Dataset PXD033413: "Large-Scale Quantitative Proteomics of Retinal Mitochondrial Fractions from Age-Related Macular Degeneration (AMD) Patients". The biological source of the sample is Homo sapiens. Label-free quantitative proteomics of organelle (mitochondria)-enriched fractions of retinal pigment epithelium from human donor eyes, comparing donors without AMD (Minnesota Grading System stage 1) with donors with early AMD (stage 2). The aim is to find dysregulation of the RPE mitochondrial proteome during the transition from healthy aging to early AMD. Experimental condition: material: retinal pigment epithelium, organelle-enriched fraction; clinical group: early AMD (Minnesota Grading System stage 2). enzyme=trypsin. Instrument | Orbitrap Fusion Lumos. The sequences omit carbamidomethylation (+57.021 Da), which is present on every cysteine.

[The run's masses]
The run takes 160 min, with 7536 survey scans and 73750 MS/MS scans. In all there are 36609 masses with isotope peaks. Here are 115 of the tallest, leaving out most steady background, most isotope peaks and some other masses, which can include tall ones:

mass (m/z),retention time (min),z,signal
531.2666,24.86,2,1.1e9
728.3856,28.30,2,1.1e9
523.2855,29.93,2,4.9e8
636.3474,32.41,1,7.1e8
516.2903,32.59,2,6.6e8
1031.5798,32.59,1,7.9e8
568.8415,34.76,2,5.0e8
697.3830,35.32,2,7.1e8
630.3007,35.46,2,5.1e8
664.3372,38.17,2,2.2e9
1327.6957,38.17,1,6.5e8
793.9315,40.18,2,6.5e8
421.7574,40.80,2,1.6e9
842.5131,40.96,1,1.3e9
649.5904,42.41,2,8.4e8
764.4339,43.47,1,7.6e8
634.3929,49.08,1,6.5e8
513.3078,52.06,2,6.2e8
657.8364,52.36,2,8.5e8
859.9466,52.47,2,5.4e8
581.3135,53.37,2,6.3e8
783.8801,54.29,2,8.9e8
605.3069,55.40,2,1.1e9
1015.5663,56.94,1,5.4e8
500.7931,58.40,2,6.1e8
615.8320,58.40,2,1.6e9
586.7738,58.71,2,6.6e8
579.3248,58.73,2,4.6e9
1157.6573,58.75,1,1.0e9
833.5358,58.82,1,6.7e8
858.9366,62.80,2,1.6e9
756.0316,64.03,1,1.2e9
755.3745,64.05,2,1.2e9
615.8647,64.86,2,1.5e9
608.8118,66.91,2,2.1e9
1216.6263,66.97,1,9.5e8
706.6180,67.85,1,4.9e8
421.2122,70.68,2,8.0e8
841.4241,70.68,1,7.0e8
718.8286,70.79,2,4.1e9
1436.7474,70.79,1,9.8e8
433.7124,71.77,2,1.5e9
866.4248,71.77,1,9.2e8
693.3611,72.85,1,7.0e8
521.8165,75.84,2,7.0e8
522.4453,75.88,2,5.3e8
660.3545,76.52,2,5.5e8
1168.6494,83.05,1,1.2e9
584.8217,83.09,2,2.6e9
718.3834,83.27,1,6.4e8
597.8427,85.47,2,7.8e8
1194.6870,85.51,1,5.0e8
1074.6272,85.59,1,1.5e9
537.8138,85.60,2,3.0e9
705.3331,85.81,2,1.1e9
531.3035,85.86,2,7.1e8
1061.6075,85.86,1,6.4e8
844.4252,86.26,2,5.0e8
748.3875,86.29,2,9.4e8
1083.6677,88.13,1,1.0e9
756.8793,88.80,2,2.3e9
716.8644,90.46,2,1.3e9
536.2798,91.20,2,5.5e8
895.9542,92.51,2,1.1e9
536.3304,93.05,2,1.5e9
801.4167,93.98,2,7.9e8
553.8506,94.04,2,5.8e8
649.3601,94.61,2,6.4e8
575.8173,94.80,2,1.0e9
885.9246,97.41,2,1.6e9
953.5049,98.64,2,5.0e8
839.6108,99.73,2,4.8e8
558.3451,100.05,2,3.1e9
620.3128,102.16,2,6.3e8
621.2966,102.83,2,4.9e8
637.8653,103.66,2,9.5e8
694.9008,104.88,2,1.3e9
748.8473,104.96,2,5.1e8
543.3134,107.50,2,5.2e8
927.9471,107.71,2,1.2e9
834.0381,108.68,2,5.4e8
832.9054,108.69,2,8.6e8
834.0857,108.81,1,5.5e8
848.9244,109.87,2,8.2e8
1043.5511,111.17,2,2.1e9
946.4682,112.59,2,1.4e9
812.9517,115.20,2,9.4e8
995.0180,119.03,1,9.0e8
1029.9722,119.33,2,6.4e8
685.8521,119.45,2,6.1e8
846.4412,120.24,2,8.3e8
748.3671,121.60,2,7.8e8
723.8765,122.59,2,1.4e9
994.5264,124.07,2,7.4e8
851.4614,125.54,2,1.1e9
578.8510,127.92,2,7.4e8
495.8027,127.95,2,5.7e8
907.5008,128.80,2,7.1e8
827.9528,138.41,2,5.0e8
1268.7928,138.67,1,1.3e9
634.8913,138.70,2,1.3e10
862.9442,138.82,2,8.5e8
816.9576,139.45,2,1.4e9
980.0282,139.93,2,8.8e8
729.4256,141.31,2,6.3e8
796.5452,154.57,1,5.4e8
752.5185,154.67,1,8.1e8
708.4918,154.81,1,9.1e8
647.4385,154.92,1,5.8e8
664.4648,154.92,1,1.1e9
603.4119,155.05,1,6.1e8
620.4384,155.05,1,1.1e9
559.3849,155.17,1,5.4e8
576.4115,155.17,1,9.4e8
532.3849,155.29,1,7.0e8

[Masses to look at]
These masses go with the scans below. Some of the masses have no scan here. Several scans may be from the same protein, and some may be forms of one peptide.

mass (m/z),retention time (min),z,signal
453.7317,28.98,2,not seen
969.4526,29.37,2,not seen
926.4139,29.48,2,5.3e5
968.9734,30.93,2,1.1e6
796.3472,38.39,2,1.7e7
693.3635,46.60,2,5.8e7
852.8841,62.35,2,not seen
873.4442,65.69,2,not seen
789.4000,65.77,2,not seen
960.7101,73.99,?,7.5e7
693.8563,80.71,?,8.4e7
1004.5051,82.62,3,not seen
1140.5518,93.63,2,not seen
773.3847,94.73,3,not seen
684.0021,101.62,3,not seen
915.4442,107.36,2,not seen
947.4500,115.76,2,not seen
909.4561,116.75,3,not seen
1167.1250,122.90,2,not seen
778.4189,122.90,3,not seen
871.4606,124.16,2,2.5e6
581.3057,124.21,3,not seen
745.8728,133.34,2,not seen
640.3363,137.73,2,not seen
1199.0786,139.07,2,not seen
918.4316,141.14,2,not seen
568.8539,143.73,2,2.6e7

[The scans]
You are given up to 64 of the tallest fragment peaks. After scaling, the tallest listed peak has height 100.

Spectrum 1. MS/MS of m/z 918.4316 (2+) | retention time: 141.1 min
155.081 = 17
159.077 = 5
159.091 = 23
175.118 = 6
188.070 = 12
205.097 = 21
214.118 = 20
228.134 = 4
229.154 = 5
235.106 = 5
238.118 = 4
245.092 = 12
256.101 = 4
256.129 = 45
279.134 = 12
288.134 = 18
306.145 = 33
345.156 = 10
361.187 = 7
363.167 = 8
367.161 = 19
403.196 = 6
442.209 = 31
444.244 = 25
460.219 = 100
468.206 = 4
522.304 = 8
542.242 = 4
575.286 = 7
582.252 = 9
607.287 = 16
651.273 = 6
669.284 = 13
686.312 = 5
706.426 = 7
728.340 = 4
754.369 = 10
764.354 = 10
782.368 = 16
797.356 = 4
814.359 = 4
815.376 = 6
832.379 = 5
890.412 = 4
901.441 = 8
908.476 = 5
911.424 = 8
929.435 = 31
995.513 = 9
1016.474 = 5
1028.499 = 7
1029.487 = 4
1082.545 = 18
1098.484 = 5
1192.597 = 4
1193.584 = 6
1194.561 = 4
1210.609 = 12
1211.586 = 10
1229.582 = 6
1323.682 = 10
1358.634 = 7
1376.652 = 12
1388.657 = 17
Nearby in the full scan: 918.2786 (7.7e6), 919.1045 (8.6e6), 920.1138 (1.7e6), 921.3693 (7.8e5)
Candidates:
1) VNFSPPGDTNSLFPGTW (0.99)
Protein: Hydroxymethylglutaryl-CoA synthase, mitochondrial (HMGCS2, P54868)
Annotation: 155.081: internal PG, 159.077: internal GT, 159.091: Imm-W, 205.097: y(1), 214.118: b(2), 235.106: internal FS, 238.118: internal PGT-H2O, 256.129: internal PGT, 288.134: y(2)-H2O, 306.145: y(2), 345.156: y(3)-H2O, 361.187: b(3), 363.167: y(3), 367.161: internal PPGD, 403.196: internal FPGT, 442.209: y(4)-H2O, 460.219: y(4), 468.206: internal PPGDT, 582.252: internal PPGDTN, 607.287: y(5), 797.356: b(8)-NH3, 1098.484: b(11)-H2O, 1211.586: b(12)-H2O, 1229.582: b(12), 1358.634: b(13)-H2O, 1376.652: b(13), 1388.657: y(13)

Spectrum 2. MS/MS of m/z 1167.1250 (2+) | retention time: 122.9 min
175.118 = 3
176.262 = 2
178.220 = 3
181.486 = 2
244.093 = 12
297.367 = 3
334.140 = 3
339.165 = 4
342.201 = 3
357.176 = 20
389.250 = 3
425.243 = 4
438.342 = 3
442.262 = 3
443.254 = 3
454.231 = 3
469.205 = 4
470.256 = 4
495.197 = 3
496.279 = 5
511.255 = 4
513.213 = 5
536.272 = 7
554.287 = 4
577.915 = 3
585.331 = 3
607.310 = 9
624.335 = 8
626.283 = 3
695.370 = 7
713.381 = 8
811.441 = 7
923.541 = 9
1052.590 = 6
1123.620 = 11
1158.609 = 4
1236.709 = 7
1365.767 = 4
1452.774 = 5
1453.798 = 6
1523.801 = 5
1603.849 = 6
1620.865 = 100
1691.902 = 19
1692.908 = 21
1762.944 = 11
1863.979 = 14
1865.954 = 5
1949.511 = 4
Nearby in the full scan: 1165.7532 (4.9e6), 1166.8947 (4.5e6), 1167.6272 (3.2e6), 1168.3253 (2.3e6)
Candidates:
1) QDLLTAAPASEIAEGLNLHTIR (0.99)
Protein: ADP-ribosylation factor-like protein 3 (ARL3, P36405)
Annotation: 175.118: y(1), 244.093: b(2), 339.165: b(3)-H2O, 342.201: internal DLL, 357.176: b(3), 389.250: y(3), 442.262: a(4), 470.256: b(4), 554.287: b(5)-NH3, 624.335: b(6)-H2O, 695.370: b(7)-H2O, 713.381: b(7), 923.541: y(8), 1052.590: y(9), 1123.620: y(10), 1158.609: precursor-NH3++, 1236.709: y(11), 1452.774: y(13), 1523.801: y(14), 1603.849: y(15)-NH3, 1620.865: y(15), 1691.902: y(16), 1692.908: y(16) isotope, 1762.944: y(17), 1863.979: y(18)

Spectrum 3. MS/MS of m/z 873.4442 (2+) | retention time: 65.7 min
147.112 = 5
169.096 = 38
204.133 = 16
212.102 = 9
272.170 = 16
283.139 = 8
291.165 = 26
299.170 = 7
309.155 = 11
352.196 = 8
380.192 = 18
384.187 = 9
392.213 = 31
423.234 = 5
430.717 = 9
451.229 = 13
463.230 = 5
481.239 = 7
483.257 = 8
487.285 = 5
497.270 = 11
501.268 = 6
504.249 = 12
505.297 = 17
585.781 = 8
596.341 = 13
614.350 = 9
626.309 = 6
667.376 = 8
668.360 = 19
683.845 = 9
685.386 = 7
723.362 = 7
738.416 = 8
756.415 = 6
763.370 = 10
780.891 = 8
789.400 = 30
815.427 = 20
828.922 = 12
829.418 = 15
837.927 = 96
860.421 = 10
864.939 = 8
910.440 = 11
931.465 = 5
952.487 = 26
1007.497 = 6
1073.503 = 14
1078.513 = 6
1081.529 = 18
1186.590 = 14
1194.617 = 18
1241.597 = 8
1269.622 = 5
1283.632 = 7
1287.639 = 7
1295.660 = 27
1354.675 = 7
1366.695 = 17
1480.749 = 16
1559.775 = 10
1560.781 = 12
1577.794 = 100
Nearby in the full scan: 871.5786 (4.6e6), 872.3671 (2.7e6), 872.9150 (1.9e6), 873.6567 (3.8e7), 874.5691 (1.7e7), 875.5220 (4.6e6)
Candidates:
1) APPNATLEHFYLTSGK (0.99)
Protein: Ceramide synthase 2 (CERS2, Q96G23)
Annotation: 147.112: y(1), 169.096: b(2), 204.133: y(2), 212.102: internal PN, 283.139: internal PNA, 291.165: y(3), 309.155: internal PPN, 352.196: a(4), 380.192: b(4), 384.187: internal PNAT, 392.213: y(4), 423.234: a(5), 451.229: b(5), 481.239: internal TLEH, 487.285: y(5)-H2O, 497.270: internal PNATL, 505.297: y(5), 626.309: internal PNATLE, 668.360: y(6), 763.370: b(14)-NH3++, 780.891: y(14)-NH3++, 789.400: y(14)++, 815.427: y(7), 828.922: y(15)-H2O++, 829.418: y(15)-NH3++, 837.927: y(15)++, 864.939: precursor-NH3++, 931.465: b(9), 952.487: y(8), 1081.529: y(9), 1194.617: y(10), 1241.597: b(11), 1295.660: y(11), 1354.675: b(12), 1366.695: y(12), 1480.749: y(13), 1559.775: y(14)-H2O, 1560.781: y(14)-H2O isotope, 1577.794: y(14)

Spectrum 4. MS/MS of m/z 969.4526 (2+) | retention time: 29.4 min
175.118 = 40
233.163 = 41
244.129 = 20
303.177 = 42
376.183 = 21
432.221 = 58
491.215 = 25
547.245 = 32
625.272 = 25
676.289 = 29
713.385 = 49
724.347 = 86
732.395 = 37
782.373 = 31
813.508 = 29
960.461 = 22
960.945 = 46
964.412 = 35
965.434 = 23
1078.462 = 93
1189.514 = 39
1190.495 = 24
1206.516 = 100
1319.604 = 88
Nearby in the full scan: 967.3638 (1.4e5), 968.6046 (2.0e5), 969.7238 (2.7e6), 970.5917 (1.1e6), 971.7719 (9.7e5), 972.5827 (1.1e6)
Candidates:
1) LFDDKLQNCKEDEQR (0.99)
Protein: Oxysterol-binding protein-related protein 9 (OSBPL9, Q96SU4)
Annotation: 175.118: y(1), 233.163: a(2), 244.129: internal DK, 303.177: y(2), 376.183: b(3), 432.221: y(3), 491.215: b(4), 547.245: y(4), 676.289: y(5), 724.347: y(11)++, 732.395: b(6), 960.461: precursor-H2O++, 960.945: precursor-NH3++, 964.412: y(7), 1078.462: y(8), 1206.516: y(9), 1319.604: y(10)

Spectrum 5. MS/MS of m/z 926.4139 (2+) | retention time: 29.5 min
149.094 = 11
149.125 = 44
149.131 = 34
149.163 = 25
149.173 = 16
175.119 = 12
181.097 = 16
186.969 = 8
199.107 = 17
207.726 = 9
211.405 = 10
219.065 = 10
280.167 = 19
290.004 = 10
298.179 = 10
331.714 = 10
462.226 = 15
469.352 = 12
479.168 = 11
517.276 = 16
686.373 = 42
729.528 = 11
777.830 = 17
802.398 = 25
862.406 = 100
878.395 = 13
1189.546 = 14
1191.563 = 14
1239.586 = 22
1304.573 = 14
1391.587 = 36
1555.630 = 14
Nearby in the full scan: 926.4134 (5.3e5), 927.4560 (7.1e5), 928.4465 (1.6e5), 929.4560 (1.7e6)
Candidates:
1) PTVYSDEEEPKDESAR (0.99)
Protein: Membrane-associated progesterone receptor component 1 (PGRMC1, O00264)
Annotation: 175.119: y(1), 181.097: b(2)-H2O, 199.107: b(2), 280.167: b(3)-H2O, 298.179: b(3), 462.226: y(4), 777.830: y(13)++, 802.398: y(7), 1189.546: y(10), 1304.573: y(11), 1391.587: y(12)

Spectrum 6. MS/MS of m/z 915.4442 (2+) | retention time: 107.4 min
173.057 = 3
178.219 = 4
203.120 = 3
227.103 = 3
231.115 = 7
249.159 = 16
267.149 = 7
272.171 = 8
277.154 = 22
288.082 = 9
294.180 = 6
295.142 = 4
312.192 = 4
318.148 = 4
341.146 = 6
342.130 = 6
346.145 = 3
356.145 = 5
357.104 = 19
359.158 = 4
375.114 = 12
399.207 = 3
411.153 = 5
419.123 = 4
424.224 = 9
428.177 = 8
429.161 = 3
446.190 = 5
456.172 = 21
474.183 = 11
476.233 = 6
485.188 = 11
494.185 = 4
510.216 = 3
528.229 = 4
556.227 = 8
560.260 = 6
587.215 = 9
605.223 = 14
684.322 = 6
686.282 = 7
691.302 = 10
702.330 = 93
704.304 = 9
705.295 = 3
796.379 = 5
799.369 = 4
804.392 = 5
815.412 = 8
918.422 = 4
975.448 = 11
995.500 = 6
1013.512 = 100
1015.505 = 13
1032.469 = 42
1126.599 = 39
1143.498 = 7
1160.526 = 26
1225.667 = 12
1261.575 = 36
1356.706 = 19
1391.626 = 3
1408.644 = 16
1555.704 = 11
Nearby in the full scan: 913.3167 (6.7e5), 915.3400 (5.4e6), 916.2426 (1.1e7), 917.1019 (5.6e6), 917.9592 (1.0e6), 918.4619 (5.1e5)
Candidates:
1) DGDSVMVLPTIPEEEAK (0.99)
Protein: Peroxiredoxin-6 (PRDX6, P30041)
Annotation: 173.057: b(2), 203.120: internal VM-CO, 227.103: internal PE, 231.115: internal VM, 288.082: b(3), 294.180: internal LPT-H2O, 312.192: internal LPT, 318.148: internal SVM, 356.145: internal PEE, 357.104: b(4)-H2O, 359.158: internal GDSV, 375.114: b(4), 446.190: a(5), 456.172: b(5)-H2O, 474.183: b(5), 476.233: y(4), 485.188: internal PEEE, 556.227: internal PEEEA, 587.215: b(6)-H2O, 605.223: b(6), 684.322: y(6)-H2O, 686.282: b(7)-H2O, 702.330: y(6), 799.369: b(8)-H2O, 815.412: y(7), 995.500: y(9)-H2O, 1013.512: y(9), 1126.599: y(10), 1225.667: y(11), 1356.706: y(12)
Probably co-isolated: LYFFTQGGNLMCQPR, charge 2, m/z 916.43; its peaks: 272.171: y(2), 277.154: b(2), 424.224: b(3), 560.260: y(4), 691.302: y(5), 918.422: y(7), 975.448: y(8), 1032.469: y(9), 1160.526: y(10), 1261.575: y(11), 1408.644: y(12), 1555.704: y(13)

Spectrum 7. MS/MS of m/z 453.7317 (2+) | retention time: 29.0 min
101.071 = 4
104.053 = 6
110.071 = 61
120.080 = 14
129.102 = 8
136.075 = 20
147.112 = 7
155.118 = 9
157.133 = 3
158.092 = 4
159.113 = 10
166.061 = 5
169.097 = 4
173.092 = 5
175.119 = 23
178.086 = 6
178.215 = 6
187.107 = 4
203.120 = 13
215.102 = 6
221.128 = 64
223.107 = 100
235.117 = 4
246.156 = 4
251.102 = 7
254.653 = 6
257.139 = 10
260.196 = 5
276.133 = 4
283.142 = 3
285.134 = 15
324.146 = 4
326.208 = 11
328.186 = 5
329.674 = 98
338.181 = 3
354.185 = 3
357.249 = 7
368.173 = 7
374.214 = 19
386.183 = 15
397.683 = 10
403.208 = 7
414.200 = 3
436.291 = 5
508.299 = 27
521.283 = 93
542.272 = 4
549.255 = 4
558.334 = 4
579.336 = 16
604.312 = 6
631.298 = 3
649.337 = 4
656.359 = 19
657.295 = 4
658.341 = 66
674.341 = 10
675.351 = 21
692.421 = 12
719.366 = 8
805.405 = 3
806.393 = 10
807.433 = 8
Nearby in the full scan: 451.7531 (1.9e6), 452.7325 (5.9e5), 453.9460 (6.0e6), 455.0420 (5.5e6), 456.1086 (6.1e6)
Candidates:
1) TFHFQAR (0.99)
Protein: Oxysterol-binding protein-related protein 9 (OSBPL9, Q96SU4)
Annotation: 101.071: Imm-Q, 110.071: Imm-H, 120.080: Imm-F, 158.092: y(1)-NH3, 175.119: y(1), 221.128: a(2), 246.156: y(2), 257.139: internal FH-CO, 276.133: internal FQ, 285.134: internal FH, 329.674: y(5)++, 368.173: b(3)-H2O, 374.214: y(3), 386.183: b(3), 403.208: y(6)++, 521.283: y(4), 658.341: y(5), 805.405: y(6)

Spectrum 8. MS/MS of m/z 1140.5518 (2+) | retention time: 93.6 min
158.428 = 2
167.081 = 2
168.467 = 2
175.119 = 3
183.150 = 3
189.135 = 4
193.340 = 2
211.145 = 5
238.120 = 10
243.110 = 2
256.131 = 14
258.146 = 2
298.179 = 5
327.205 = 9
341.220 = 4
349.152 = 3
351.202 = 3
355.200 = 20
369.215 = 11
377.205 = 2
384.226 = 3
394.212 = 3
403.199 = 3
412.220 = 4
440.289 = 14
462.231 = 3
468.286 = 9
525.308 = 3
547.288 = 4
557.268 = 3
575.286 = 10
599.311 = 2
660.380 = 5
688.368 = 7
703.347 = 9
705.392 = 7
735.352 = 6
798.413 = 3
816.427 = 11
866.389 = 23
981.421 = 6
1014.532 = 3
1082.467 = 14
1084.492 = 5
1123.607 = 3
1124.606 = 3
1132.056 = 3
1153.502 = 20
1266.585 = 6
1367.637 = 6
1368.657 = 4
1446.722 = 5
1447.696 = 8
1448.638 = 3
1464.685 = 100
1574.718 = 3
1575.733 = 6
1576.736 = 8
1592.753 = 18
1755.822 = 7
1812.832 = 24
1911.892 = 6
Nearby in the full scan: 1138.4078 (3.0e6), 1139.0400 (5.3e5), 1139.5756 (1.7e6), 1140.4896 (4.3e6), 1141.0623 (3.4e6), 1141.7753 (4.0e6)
Candidates:
1) IPSAVGYQPTLATDMGTMQER[+14.0157] (0.45)
2) IPSAVGYQPTLATDMGTMQE[+14.0157]R (0.40)
3) something unlisted (0.15)
Protein: ATP synthase F(1) complex subunit beta, mitochondrial (ATP5F1B, P06576)
Annotation (first sequence): 183.150: a(2), 189.135: y(1), 211.145: b(2), 238.120: internal PSA-H2O, 256.131: internal PSA, 258.146: internal SAV, 298.179: b(3), 341.220: a(4), 349.152: internal GYQ, 351.202: b(4)-H2O, 355.200: internal PSAV, 369.215: b(4), 412.220: internal PSAVG, 440.289: a(5), 468.286: b(5), 525.308: b(6), 575.286: internal PSAVGY, 599.311: internal PTLATD, 660.380: a(7), 688.368: b(7), 735.352: y(6), 798.413: b(8)-H2O, 816.427: b(8), 866.389: y(7), 981.421: y(8), 1014.532: b(10), 1082.467: y(9), 1132.056: precursor-NH3++, 1153.502: y(10), 1266.585: y(11), 1367.637: y(12), 1464.685: y(13), 1574.718: y(14)-H2O, 1575.733: y(14)-NH3, 1576.736: y(14)-NH3 isotope, 1592.753: y(14), 1755.822: y(15), 1812.832: y(16), 1911.892: y(17)

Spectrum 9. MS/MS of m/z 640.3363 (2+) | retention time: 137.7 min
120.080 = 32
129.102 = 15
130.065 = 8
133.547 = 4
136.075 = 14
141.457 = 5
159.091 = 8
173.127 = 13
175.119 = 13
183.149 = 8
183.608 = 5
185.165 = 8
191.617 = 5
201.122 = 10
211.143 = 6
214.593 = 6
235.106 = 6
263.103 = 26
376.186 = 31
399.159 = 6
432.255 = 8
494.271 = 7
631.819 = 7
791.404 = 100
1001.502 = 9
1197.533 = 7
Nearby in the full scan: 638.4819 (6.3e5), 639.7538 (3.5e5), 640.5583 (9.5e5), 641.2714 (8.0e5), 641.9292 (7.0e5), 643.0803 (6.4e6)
Candidates:
1) FDLIPFDSLGR (0.99)
Protein: Protein WWC3 (WWC3, Q9ULE0)
Annotation: 120.080: Imm-F, 173.127: internal SL-CO, 175.119: y(1), 183.149: internal IP-CO, 201.122: internal SL, 211.143: internal IP, 235.106: a(2), 263.103: b(2), 376.186: b(3), 432.255: y(4), 631.819: precursor-NH3++, 791.404: y(7)

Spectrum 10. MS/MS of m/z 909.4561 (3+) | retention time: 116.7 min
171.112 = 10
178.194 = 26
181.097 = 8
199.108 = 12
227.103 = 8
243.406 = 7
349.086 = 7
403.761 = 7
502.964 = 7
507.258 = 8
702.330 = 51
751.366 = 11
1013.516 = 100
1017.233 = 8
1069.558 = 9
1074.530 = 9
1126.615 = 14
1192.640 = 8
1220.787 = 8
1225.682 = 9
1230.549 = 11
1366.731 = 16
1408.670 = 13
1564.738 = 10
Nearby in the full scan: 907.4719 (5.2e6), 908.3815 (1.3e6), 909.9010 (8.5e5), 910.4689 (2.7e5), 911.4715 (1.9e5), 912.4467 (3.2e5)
Compared with scan 6, the neutral mass is about 896.47 Da heavier. Recurring here: that scan's y(6), y(9), y(10) and y(11).
Candidates:
1) VATPVDWKDGDSVMVLPTIPEEEAK (0.60)
2) something unlisted (0.40)
Protein: Peroxiredoxin-6 (PRDX6, P30041), if the peptide is right
Annotation: 171.112: b(2), 181.097: internal TP-H2O, 199.108: internal TP, 227.103: internal PE, 507.258: y(9)++, 702.330: y(6), 751.366: b(14)++, 1013.516: y(9), 1126.615: y(10), 1225.682: y(11)

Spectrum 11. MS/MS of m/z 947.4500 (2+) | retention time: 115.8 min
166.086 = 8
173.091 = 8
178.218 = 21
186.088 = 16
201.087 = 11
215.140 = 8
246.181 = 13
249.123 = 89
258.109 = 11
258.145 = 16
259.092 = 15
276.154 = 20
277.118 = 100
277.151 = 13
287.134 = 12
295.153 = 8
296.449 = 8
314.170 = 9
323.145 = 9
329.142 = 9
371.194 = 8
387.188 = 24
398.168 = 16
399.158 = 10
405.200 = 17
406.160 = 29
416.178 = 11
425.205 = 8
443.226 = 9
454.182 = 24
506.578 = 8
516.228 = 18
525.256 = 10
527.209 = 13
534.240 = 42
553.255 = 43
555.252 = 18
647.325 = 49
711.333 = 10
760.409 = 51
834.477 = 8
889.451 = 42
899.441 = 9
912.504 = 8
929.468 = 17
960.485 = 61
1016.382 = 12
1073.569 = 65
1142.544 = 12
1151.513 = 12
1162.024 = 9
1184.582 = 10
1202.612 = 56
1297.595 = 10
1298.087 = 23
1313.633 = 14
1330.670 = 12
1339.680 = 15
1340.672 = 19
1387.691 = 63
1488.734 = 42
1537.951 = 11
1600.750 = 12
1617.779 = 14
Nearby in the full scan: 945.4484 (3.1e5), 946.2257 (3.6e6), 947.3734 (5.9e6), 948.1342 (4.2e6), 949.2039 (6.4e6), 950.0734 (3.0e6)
Candidates:
1) FEETGQELAELLEEEK (0.99)
Protein: ADP-ribosylation factor-like protein 3 (ARL3, P36405)
Annotation: 173.091: internal AE-CO, 186.088: internal GQ, 201.087: internal AE, 249.123: a(2), 258.109: internal QE, 258.145: y(2)-H2O, 259.092: internal EE, 276.154: y(2), 277.118: b(2), 287.134: internal TGQ, 314.170: internal ELA, 371.194: internal QEL, 387.188: y(3)-H2O, 405.200: y(3), 406.160: b(3), 416.178: internal ETGQ, 516.228: y(4)-H2O, 534.240: y(4), 647.325: y(5), 760.409: y(6), 889.451: y(7), 960.485: y(8), 1073.569: y(9), 1202.612: y(10), 1313.633: y(11)-NH3, 1330.670: y(11), 1387.691: y(12), 1488.734: y(13), 1617.779: y(14)

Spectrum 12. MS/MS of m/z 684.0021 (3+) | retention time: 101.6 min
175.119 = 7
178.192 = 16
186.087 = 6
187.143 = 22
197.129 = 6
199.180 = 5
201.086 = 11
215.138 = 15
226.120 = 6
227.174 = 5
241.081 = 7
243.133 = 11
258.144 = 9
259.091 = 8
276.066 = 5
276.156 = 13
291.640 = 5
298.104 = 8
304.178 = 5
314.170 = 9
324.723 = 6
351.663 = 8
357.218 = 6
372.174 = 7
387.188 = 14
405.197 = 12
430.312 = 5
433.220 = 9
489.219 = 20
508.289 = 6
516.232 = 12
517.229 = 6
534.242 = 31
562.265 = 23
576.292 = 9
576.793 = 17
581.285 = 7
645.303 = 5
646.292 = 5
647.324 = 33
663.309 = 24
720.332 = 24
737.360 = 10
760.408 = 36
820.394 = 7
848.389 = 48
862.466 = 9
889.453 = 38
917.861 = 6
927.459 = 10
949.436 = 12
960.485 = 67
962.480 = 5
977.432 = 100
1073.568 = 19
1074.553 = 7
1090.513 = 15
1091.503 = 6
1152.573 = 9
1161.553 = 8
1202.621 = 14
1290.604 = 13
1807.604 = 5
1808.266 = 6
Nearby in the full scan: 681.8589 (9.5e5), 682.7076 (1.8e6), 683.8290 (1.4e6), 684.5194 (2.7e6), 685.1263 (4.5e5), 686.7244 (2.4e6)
Compared with scan 11, the neutral mass is about 156.10 Da heavier. The peaks in common include that scan's y(3), y(4), y(5), y(6), y(7), y(8), y(9) and y(10). Moved by the same mass: that scan's b(2) to 433.220 (b(3) here), b(3) to 562.265 (b(4) here).
Candidates:
1) RFEETGQELAELLEEEK (0.99)
Protein: ADP-ribosylation factor-like protein 3 (ARL3, P36405)
Annotation: 186.087: internal GQ, 199.180: internal LL-CO, 201.086: internal AE, 215.138: internal EL-CO, 227.174: internal LL, 241.081: internal EE-H2O, 243.133: internal EL, 258.144: y(2)-H2O, 259.091: internal EE, 276.156: y(2), 304.178: b(2), 314.170: internal ELA, 351.663: b(6)-H2O++, 372.174: internal LEE, 387.188: y(3)-H2O, 405.197: y(3), 433.220: b(3), 489.219: b(8)++, 516.232: y(4)-H2O, 534.242: y(4), 562.265: b(4), 581.285: b(10)++, 645.303: b(5)-H2O, 646.292: b(5)-NH3, 647.324: y(5), 663.309: b(5), 720.332: b(6), 760.408: y(6), 820.394: a(7), 848.389: b(7), 889.453: y(7), 949.436: a(8), 960.485: y(8), 977.432: b(8), 1073.568: y(9), 1090.513: b(9), 1161.553: b(10), 1202.621: y(10), 1290.604: b(11)

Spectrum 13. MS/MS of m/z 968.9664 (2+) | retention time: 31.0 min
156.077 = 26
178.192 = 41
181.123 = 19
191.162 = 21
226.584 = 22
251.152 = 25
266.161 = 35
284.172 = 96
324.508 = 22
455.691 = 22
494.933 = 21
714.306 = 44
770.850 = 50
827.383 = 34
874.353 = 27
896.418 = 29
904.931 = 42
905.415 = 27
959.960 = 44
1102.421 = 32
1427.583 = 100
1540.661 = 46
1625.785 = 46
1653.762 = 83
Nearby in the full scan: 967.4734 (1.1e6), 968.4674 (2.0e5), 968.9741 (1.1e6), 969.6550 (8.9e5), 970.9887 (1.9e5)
Candidates:
1) SCGSSSHENRPLDLLHK (0.90)
Protein: E3 ubiquitin-protein ligase HUWE1 (HUWE1, Q7Z6Z7)
Annotation: 251.152: internal LH, 266.161: y(2)-H2O, 284.172: y(2), 714.306: b(13)++, 770.850: b(14)++, 827.383: b(15)++, 959.960: precursor-H2O++, 1102.421: b(10), 1427.583: b(13), 1540.661: b(14), 1653.762: b(15)

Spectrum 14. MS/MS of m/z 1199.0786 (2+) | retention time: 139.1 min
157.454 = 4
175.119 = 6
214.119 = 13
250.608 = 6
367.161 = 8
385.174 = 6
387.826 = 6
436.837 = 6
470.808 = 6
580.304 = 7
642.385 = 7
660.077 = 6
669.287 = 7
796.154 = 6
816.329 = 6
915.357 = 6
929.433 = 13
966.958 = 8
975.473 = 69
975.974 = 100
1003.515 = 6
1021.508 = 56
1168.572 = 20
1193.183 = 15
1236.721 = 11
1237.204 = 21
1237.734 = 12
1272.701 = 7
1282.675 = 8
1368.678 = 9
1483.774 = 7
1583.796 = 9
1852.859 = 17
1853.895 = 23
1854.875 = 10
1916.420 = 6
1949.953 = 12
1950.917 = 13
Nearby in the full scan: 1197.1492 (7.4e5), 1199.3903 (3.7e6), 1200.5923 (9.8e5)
Compared with scan 1, this peptide measures about 561.29 Da heavier. Shared peaks include that scan's b(2). Shifted by that mass: that scan's y(4) to 1021.508 (y(8) here), y(5) to 1168.572 (y(9) here), y(13) to 1949.953 (y(17) here).
Candidates:
1) VNFSPPGDTNSLFPGTWYLER (0.90)
Protein: Hydroxymethylglutaryl-CoA synthase, mitochondrial (HMGCS2, P54868)
Annotation: 175.119: y(1), 214.119: b(2), 367.161: internal PPGD, 580.304: y(4), 966.958: y(17)-NH3++, 975.473: y(17)++, 975.974: y(17)++ isotope, 1003.515: y(8)-H2O, 1021.508: y(8), 1168.572: y(9), 1368.678: y(11), 1583.796: y(13), 1852.859: y(16), 1949.953: y(17)

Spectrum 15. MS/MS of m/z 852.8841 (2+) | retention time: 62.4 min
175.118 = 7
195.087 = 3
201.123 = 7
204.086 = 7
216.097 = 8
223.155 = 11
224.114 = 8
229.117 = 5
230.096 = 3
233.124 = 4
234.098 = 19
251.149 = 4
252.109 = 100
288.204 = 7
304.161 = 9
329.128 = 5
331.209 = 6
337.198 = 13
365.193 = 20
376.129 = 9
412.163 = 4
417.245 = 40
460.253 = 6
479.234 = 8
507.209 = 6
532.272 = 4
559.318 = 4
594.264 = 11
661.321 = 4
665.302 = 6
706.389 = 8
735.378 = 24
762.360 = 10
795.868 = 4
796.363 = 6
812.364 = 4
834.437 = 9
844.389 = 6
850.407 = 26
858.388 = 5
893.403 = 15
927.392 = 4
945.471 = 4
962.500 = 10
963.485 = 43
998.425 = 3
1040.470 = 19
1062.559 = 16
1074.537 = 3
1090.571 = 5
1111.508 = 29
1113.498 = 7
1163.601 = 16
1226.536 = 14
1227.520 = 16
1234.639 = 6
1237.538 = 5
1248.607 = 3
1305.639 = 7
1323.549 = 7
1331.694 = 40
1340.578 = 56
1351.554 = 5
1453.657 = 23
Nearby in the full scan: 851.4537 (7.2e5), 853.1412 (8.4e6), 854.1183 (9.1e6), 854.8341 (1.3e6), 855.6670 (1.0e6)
Candidates:
1) GGHINDAFMTEDERL (0.99)
Protein: Collectrin (CLTRN, Q9HBJ8)
Annotation: 195.087: internal GH, 223.155: internal HI-CO, 224.114: a(3), 234.098: b(3)-H2O, 251.149: internal HI, 252.109: b(3), 288.204: y(2), 337.198: a(4), 365.193: b(4), 417.245: y(3), 479.234: b(5), 532.272: y(4), 594.264: b(6), 661.321: y(5), 665.302: b(7), 762.360: y(6), 795.868: y(13)++, 796.363: y(13)++ isotope, 812.364: b(8), 893.403: y(7), 1040.470: y(8), 1111.508: y(9), 1226.536: y(10), 1323.549: y(11)-NH3, 1340.578: y(11), 1453.657: y(12)

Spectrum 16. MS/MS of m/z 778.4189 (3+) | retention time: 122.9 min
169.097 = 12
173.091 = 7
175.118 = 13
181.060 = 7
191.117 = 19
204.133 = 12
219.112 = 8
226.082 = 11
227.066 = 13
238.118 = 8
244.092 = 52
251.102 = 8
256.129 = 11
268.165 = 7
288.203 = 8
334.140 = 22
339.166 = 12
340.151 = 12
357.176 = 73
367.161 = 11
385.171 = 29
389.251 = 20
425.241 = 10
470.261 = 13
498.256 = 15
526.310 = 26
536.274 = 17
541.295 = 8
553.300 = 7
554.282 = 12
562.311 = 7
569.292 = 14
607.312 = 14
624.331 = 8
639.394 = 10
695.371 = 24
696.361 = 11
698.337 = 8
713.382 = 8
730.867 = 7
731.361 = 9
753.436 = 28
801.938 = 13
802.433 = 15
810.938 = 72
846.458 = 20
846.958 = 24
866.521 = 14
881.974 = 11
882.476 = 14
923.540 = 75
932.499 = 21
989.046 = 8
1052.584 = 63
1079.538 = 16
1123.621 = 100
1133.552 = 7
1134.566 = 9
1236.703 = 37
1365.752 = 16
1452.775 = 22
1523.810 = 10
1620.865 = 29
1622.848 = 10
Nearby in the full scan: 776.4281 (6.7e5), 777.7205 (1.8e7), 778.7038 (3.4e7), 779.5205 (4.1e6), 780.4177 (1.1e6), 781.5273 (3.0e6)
The same neutral mass as scan 2, at another charge and at about the same time. Recurring here: that scan's y(3), y(8), y(9), y(10), y(11), y(13), y(14) and y(15).
Candidates:
1) QDLLTAAPASEIAEGLNLHTIR (0.99)
Protein: ADP-ribosylation factor-like protein 3 (ARL3, P36405)
Annotation: 169.097: internal AP, 173.091: internal TA, 175.118: y(1), 226.082: b(2)-H2O, 227.066: b(2)-NH3, 238.118: internal PAS-H2O, 244.092: b(2), 256.129: internal PAS, 288.203: y(2), 339.166: b(3)-H2O, 340.151: b(3)-NH3, 357.176: b(3), 385.171: internal PASE, 389.251: y(3), 470.261: b(4), 498.256: internal PASEI, 526.310: y(4), 553.300: b(5)-H2O, 554.282: b(5)-NH3, 562.311: y(10)++, 569.292: internal PASEIA, 624.331: b(6)-H2O, 639.394: y(5), 695.371: b(7)-H2O, 696.361: b(7)-NH3, 713.382: b(7), 753.436: y(6), 801.938: y(15)-H2O++, 802.433: y(15)-H2O++ isotope, 810.938: y(15)++, 846.458: y(16)++, 846.958: y(16)++ isotope, 866.521: y(7), 881.974: y(17)++, 882.476: y(17)++ isotope, 923.540: y(8), 932.499: y(18)++, 989.046: y(19)++, 1052.584: y(9), 1079.538: b(11)-H2O, 1123.621: y(10), 1236.703: y(11), 1365.752: y(12), 1452.775: y(13), 1523.810: y(14), 1620.865: y(15)

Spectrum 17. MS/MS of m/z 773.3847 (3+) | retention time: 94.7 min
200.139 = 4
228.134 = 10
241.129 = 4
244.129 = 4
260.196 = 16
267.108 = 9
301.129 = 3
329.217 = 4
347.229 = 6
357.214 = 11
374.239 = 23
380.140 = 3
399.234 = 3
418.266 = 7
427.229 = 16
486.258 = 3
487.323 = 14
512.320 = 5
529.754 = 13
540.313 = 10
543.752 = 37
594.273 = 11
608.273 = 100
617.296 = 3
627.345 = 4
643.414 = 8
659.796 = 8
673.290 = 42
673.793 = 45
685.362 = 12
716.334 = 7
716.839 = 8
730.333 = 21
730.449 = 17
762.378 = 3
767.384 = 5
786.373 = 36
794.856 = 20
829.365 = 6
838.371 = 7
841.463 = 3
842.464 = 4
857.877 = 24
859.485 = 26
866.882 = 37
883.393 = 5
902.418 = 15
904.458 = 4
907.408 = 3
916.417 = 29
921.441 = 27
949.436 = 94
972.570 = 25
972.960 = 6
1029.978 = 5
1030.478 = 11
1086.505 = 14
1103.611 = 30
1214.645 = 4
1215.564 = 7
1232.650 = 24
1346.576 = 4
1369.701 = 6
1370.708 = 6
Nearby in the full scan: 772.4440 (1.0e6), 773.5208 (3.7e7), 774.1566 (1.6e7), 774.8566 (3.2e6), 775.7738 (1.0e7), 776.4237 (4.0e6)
Candidates:
1) TREGNDLYHEMIESGVINLK (0.99)
Protein: ATP synthase F(1) complex subunit beta, mitochondrial (ATP5F1B, P06576)
Annotation: 200.139: internal IN-CO, 228.134: internal IN, 241.129: b(2)-NH3, 244.129: internal SGV, 260.196: y(2), 267.108: internal HE, 301.129: internal YH, 357.214: y(3)-NH3, 374.239: y(3), 487.323: y(4), 543.752: b(9)++, 608.273: b(10)++, 643.414: y(6), 673.290: b(6), 673.793: b(11)++, 685.362: y(12)++, 730.333: b(12)++, 730.449: y(7), 767.384: precursor-H2O+++, 786.373: b(7), 794.856: b(13)++, 829.365: b(14)-H2O++, 838.371: b(14)++, 842.464: y(8)-NH3, 857.877: b(15)-H2O++, 859.485: y(8), 866.882: b(15)++, 907.408: b(16)-H2O++, 916.417: b(16)++, 921.441: a(8), 949.436: b(8), 972.570: y(9), 972.960: b(17)++, 1029.978: b(18)++, 1030.478: b(18)++ isotope, 1086.505: b(9), 1103.611: y(10), 1214.645: y(11)-H2O, 1232.650: y(11), 1346.576: b(11), 1369.701: y(12), 1370.708: y(12) isotope

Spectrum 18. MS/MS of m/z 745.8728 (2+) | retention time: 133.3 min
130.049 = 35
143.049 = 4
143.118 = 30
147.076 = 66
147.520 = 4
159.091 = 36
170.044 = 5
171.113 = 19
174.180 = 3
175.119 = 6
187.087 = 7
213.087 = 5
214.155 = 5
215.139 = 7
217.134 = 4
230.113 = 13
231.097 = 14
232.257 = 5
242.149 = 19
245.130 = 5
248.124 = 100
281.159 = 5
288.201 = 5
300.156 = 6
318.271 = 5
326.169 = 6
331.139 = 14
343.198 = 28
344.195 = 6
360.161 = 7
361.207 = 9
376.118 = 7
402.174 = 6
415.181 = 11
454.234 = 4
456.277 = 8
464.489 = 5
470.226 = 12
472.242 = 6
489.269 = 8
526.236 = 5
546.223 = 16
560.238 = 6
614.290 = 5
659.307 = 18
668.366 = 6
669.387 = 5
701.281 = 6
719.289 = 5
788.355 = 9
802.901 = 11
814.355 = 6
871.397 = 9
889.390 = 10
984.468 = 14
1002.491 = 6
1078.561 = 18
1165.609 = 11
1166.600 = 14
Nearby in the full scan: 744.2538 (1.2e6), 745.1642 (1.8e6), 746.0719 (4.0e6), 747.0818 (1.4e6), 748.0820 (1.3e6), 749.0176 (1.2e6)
Candidates:
1) AVEDMLETLQITQ (0.99)
Protein: ER membrane protein complex subunit 2 (EMC2, Q15006)
Annotation: 130.049: y(1)-NH3, 143.118: a(2), 147.076: y(1), 171.113: b(2), 214.155: internal LQ-CO, 215.139: internal TL, 230.113: y(2)-H2O, 231.097: y(2)-NH3, 242.149: internal LQ, 245.130: internal ML, 248.124: y(2), 300.156: b(3), 343.198: y(3)-H2O, 360.161: internal DML, 361.207: y(3), 376.118: internal EDM, 415.181: b(4), 472.242: y(4)-NH3, 489.269: y(4), 546.223: b(5), 659.307: b(6), 788.355: b(7), 871.397: b(8)-H2O, 889.390: b(8), 984.468: b(9)-H2O, 1002.491: b(9)

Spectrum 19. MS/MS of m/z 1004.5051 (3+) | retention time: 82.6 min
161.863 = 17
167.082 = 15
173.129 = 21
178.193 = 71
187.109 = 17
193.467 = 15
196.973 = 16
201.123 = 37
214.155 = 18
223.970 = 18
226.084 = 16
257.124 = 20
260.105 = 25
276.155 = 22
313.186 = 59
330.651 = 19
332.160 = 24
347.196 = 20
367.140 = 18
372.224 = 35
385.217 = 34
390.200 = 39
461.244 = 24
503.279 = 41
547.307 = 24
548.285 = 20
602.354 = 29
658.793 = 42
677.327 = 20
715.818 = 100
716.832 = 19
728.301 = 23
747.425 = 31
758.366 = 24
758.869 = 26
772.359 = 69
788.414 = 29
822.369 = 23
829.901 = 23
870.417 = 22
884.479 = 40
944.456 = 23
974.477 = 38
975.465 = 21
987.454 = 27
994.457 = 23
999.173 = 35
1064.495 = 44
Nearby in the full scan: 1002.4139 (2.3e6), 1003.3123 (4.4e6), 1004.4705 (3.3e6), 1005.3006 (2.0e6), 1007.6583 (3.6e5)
Candidates:
1) RLDYESQTAHDNLLTEQIHSLSIEAK (0.90)
Protein: Golgin subfamily B member 1 (GOLGB1, Q14789)
Annotation: 201.123: y(2)-NH3, 330.651: b(5)-NH3++, 347.196: y(3), 385.217: b(3), 547.307: y(5), 548.285: b(4), 658.793: b(11)++, 677.327: b(5), 715.818: b(12)++, 747.425: y(7), 772.359: b(13)++, 870.417: b(15)-H2O++, 884.479: y(8), 975.465: b(8)-H2O, 1064.495: b(9)

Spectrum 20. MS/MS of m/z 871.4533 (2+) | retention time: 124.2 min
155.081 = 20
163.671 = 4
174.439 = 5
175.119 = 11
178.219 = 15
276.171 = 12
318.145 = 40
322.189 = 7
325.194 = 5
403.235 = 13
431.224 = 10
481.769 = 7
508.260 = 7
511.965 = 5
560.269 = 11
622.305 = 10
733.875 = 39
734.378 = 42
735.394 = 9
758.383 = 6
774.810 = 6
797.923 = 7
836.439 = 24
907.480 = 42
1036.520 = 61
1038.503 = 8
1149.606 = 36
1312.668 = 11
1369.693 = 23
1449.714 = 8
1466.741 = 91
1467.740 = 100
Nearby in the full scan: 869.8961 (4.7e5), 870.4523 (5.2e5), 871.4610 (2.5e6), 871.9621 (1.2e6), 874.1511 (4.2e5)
Candidates:
1) FKPGYLEATLNWFR (0.99)
Protein: Inorganic pyrophosphatase 2, mitochondrial (PPA2, Q9H2U2)
Annotation: 155.081: internal PG, 175.119: y(1), 276.171: b(2), 318.145: internal PGY, 322.189: y(2), 560.269: internal PGYLE, 622.305: y(4), 733.875: y(12)++, 734.378: y(12)++ isotope, 735.394: y(5), 797.923: y(13)++, 836.439: y(6), 907.480: y(7), 1036.520: y(8), 1149.606: y(9), 1312.668: y(10), 1369.693: y(11), 1449.714: y(12)-NH3, 1466.741: y(12), 1467.740: y(12) isotope

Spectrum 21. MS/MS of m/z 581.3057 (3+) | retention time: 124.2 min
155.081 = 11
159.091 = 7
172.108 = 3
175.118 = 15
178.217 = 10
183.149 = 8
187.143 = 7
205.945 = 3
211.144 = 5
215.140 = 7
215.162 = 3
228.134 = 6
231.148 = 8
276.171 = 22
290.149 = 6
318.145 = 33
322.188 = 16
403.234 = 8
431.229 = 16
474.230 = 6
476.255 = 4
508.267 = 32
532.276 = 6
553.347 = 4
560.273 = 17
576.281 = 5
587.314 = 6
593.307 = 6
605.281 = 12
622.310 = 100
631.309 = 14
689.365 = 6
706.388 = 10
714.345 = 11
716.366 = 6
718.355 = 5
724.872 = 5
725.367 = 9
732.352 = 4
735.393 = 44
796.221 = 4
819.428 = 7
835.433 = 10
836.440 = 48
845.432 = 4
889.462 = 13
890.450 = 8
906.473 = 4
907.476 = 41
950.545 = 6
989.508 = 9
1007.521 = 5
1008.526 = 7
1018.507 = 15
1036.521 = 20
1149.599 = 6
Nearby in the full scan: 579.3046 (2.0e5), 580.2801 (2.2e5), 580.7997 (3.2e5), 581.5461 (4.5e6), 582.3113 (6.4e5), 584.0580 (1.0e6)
The same neutral mass as scan 20, in a different charge state and at about the same time. Shared peaks include that scan's y(1), y(2), y(4), y(5), y(6), y(7), y(8) and y(9).
Candidates:
1) FKPGYLEATLNWFR (0.99)
Protein: Inorganic pyrophosphatase 2, mitochondrial (PPA2, Q9H2U2)
Annotation: 155.081: internal PG, 159.091: Imm-W, 175.118: y(1), 187.143: internal TL-CO, 215.140: internal TL, 228.134: internal LN, 276.171: b(2), 318.145: internal PGY, 322.188: y(2), 431.229: internal PGYL, 508.267: y(3), 560.273: internal PGYLE, 576.281: b(5)-NH3, 593.307: b(5), 605.281: y(4)-NH3, 622.310: y(4), 631.309: internal PGYLEA, 689.365: b(6)-NH3, 706.388: b(6), 724.872: y(12)-H2O++, 725.367: y(12)-NH3++, 735.393: y(5), 835.433: b(7), 836.440: y(6), 890.450: y(7)-NH3, 906.473: b(8), 907.476: y(7), 989.508: b(9)-H2O, 1007.521: b(9), 1018.507: y(8)-H2O, 1036.521: y(8), 1149.599: y(9)

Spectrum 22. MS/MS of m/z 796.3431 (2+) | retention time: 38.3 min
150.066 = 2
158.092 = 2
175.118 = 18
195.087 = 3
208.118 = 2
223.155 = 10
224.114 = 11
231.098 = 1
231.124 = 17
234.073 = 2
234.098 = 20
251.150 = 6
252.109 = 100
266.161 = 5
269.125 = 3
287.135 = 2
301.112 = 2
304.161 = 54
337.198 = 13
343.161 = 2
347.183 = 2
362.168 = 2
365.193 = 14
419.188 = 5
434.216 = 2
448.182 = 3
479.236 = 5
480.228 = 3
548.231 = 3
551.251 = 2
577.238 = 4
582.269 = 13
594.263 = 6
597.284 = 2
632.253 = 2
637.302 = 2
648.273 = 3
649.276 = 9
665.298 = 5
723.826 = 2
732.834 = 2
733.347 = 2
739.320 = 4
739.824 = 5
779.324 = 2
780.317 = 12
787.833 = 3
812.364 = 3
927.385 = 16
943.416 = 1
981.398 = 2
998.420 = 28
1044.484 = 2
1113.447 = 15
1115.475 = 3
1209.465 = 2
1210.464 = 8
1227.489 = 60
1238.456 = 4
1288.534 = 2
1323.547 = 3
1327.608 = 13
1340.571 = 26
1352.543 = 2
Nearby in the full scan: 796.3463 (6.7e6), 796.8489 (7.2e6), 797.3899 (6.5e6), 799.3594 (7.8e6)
Relative to scan 15, the neutral mass is about 113.08 Da lighter. Recurring here: scan 15's b(3), b(4), b(5), b(6), b(7) and b(8). Shifted by that mass: scan 15's y(2) to 175.118 (y(1) here), y(3) to 304.161 (y(2) here), y(4) to 419.188 (y(3) here), y(5) to 548.231 (y(4) here), y(6) to 649.276 (y(5) here).
Candidates:
1) GGHINDAFMTEDER (0.99)
Protein: Collectrin (CLTRN, Q9HBJ8)
Annotation: 158.092: y(1)-NH3, 175.118: y(1), 195.087: internal GH, 223.155: internal HI-CO, 224.114: a(3), 231.098: internal TE, 234.098: b(3)-H2O, 251.150: internal HI, 252.109: b(3), 287.135: y(2)-NH3, 301.112: internal NDA, 304.161: y(2), 337.198: a(4), 343.161: internal IND, 347.183: b(4)-H2O, 365.193: b(4), 419.188: y(3), 448.182: internal NDAF, 479.236: b(5), 548.231: y(4), 577.238: b(6)-NH3, 594.263: b(6), 632.253: y(5)-NH3, 637.302: a(7), 648.273: b(7)-NH3, 649.276: y(5), 665.298: b(7), 739.320: y(12)++, 739.824: y(12)++ isotope, 780.317: y(6), 787.833: precursor-NH3++, 812.364: b(8), 927.385: y(7), 943.416: b(9), 981.398: y(8)-NH3, 998.420: y(8), 1113.447: y(9), 1210.464: y(10)-NH3, 1227.489: y(10), 1288.534: b(12), 1323.547: y(11)-NH3, 1340.571: y(11)

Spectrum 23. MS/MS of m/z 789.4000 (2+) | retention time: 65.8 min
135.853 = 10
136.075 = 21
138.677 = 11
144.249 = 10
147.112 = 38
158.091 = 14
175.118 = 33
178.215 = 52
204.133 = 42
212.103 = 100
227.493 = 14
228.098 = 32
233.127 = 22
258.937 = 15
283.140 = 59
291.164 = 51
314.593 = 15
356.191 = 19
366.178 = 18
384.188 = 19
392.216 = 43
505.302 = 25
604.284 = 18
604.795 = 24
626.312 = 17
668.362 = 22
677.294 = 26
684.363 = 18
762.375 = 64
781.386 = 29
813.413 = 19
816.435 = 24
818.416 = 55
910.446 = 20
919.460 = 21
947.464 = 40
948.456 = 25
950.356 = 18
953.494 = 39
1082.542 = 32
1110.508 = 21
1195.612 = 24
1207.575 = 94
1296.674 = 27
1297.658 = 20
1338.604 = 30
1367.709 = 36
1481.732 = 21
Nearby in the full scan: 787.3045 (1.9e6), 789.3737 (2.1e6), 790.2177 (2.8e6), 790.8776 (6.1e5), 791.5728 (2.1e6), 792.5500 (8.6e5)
Compared with scan 3, the neutral mass is about 168.09 Da lighter. Recurring here: that scan's y(1), y(2), y(3), y(4), y(5) and y(6). Shifted by that mass: scan 3's b(4) to 212.103 (b(2) here), b(5) to 283.140 (b(3) here).
Candidates:
1) PNATLEHFYLTSGK (0.99)
Protein: Ceramide synthase 2 (CERS2, Q96G23)
Annotation: 136.075: Imm-Y, 147.112: y(1), 204.133: y(2), 212.103: b(2), 283.140: b(3), 291.164: y(3), 356.191: a(4), 366.178: b(4)-H2O, 384.188: b(4), 392.216: y(4), 505.302: y(5), 626.312: b(6), 668.362: y(6), 910.446: b(8)

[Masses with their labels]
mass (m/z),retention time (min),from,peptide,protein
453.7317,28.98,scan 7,TFHFQAR,OSBPL9
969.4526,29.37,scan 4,LFDDKLQNCKEDEQR,OSBPL9
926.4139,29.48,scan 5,PTVYSDEEEPKDESAR,PGRMC1
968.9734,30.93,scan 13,SCGSSSHENRPLDLLHK,HUWE1
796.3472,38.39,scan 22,GGHINDAFMTEDER,CLTRN
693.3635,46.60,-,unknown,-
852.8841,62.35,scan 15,GGHINDAFMTEDERL,CLTRN
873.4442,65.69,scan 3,APPNATLEHFYLTSGK,CERS2
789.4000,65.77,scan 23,PNATLEHFYLTSGK,CERS2
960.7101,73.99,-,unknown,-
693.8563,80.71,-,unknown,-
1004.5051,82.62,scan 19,RLDYESQTAHDNLLTEQIHSLSIEAK,GOLGB1
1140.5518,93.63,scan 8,IPSAVGYQPTLATDMGTMQER[+14.0157] (site uncertain),ATP5F1B
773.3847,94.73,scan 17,TREGNDLYHEMIESGVINLK,ATP5F1B
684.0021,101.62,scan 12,RFEETGQELAELLEEEK,ARL3
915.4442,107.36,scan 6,DGDSVMVLPTIPEEEAK,PRDX6
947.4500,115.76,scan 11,FEETGQELAELLEEEK,ARL3
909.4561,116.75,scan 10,VATPVDWKDGDSVMVLPTIPEEEAK (uncertain),"PRDX6, if the peptide is right"
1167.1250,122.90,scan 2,QDLLTAAPASEIAEGLNLHTIR,ARL3
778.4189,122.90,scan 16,QDLLTAAPASEIAEGLNLHTIR,ARL3
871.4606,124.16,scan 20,FKPGYLEATLNWFR,PPA2
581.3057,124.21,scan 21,FKPGYLEATLNWFR,PPA2
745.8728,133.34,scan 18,AVEDMLETLQITQ,EMC2
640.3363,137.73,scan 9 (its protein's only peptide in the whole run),FDLIPFDSLGR,WWC3 (rests on one peptide)
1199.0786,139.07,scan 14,VNFSPPGDTNSLFPGTWYLER,HMGCS2
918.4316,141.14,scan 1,VNFSPPGDTNSLFPGTW,HMGCS2
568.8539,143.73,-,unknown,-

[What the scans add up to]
- Scans 1 and 14: 2 peptides of Hydroxymethylglutaryl-CoA synthase, mitochondrial (HMGCS2, P54868). These scans cover residues 474-494 of its 508 residues.
- Scans 2, 11, 12 and 16: 3 peptides of ADP-ribosylation factor-like protein 3 (ARL3, P36405). These scans cover residues 99-115 and 128-149 of its 182 residues.
- Scans 3 and 23: 2 peptides of Ceramide synthase 2 (CERS2, Q96G23). These scans cover residues 78-93 of its 380 residues.
- Scans 4 and 7: 2 peptides of Oxysterol-binding protein-related protein 9 (OSBPL9, Q96SU4). These scans cover residues 76-82 and 139-153 of its 736 residues.
- Scans 8 and 17: 2 peptides of ATP synthase F(1) complex subunit beta, mitochondrial (ATP5F1B, P06576). These scans cover residues 240-259 and 325-345 of its 529 residues.
- Scans 15 and 22: 2 peptides of Collectrin (CLTRN, Q9HBJ8). These scans cover residues 205-219 of its 222 residues.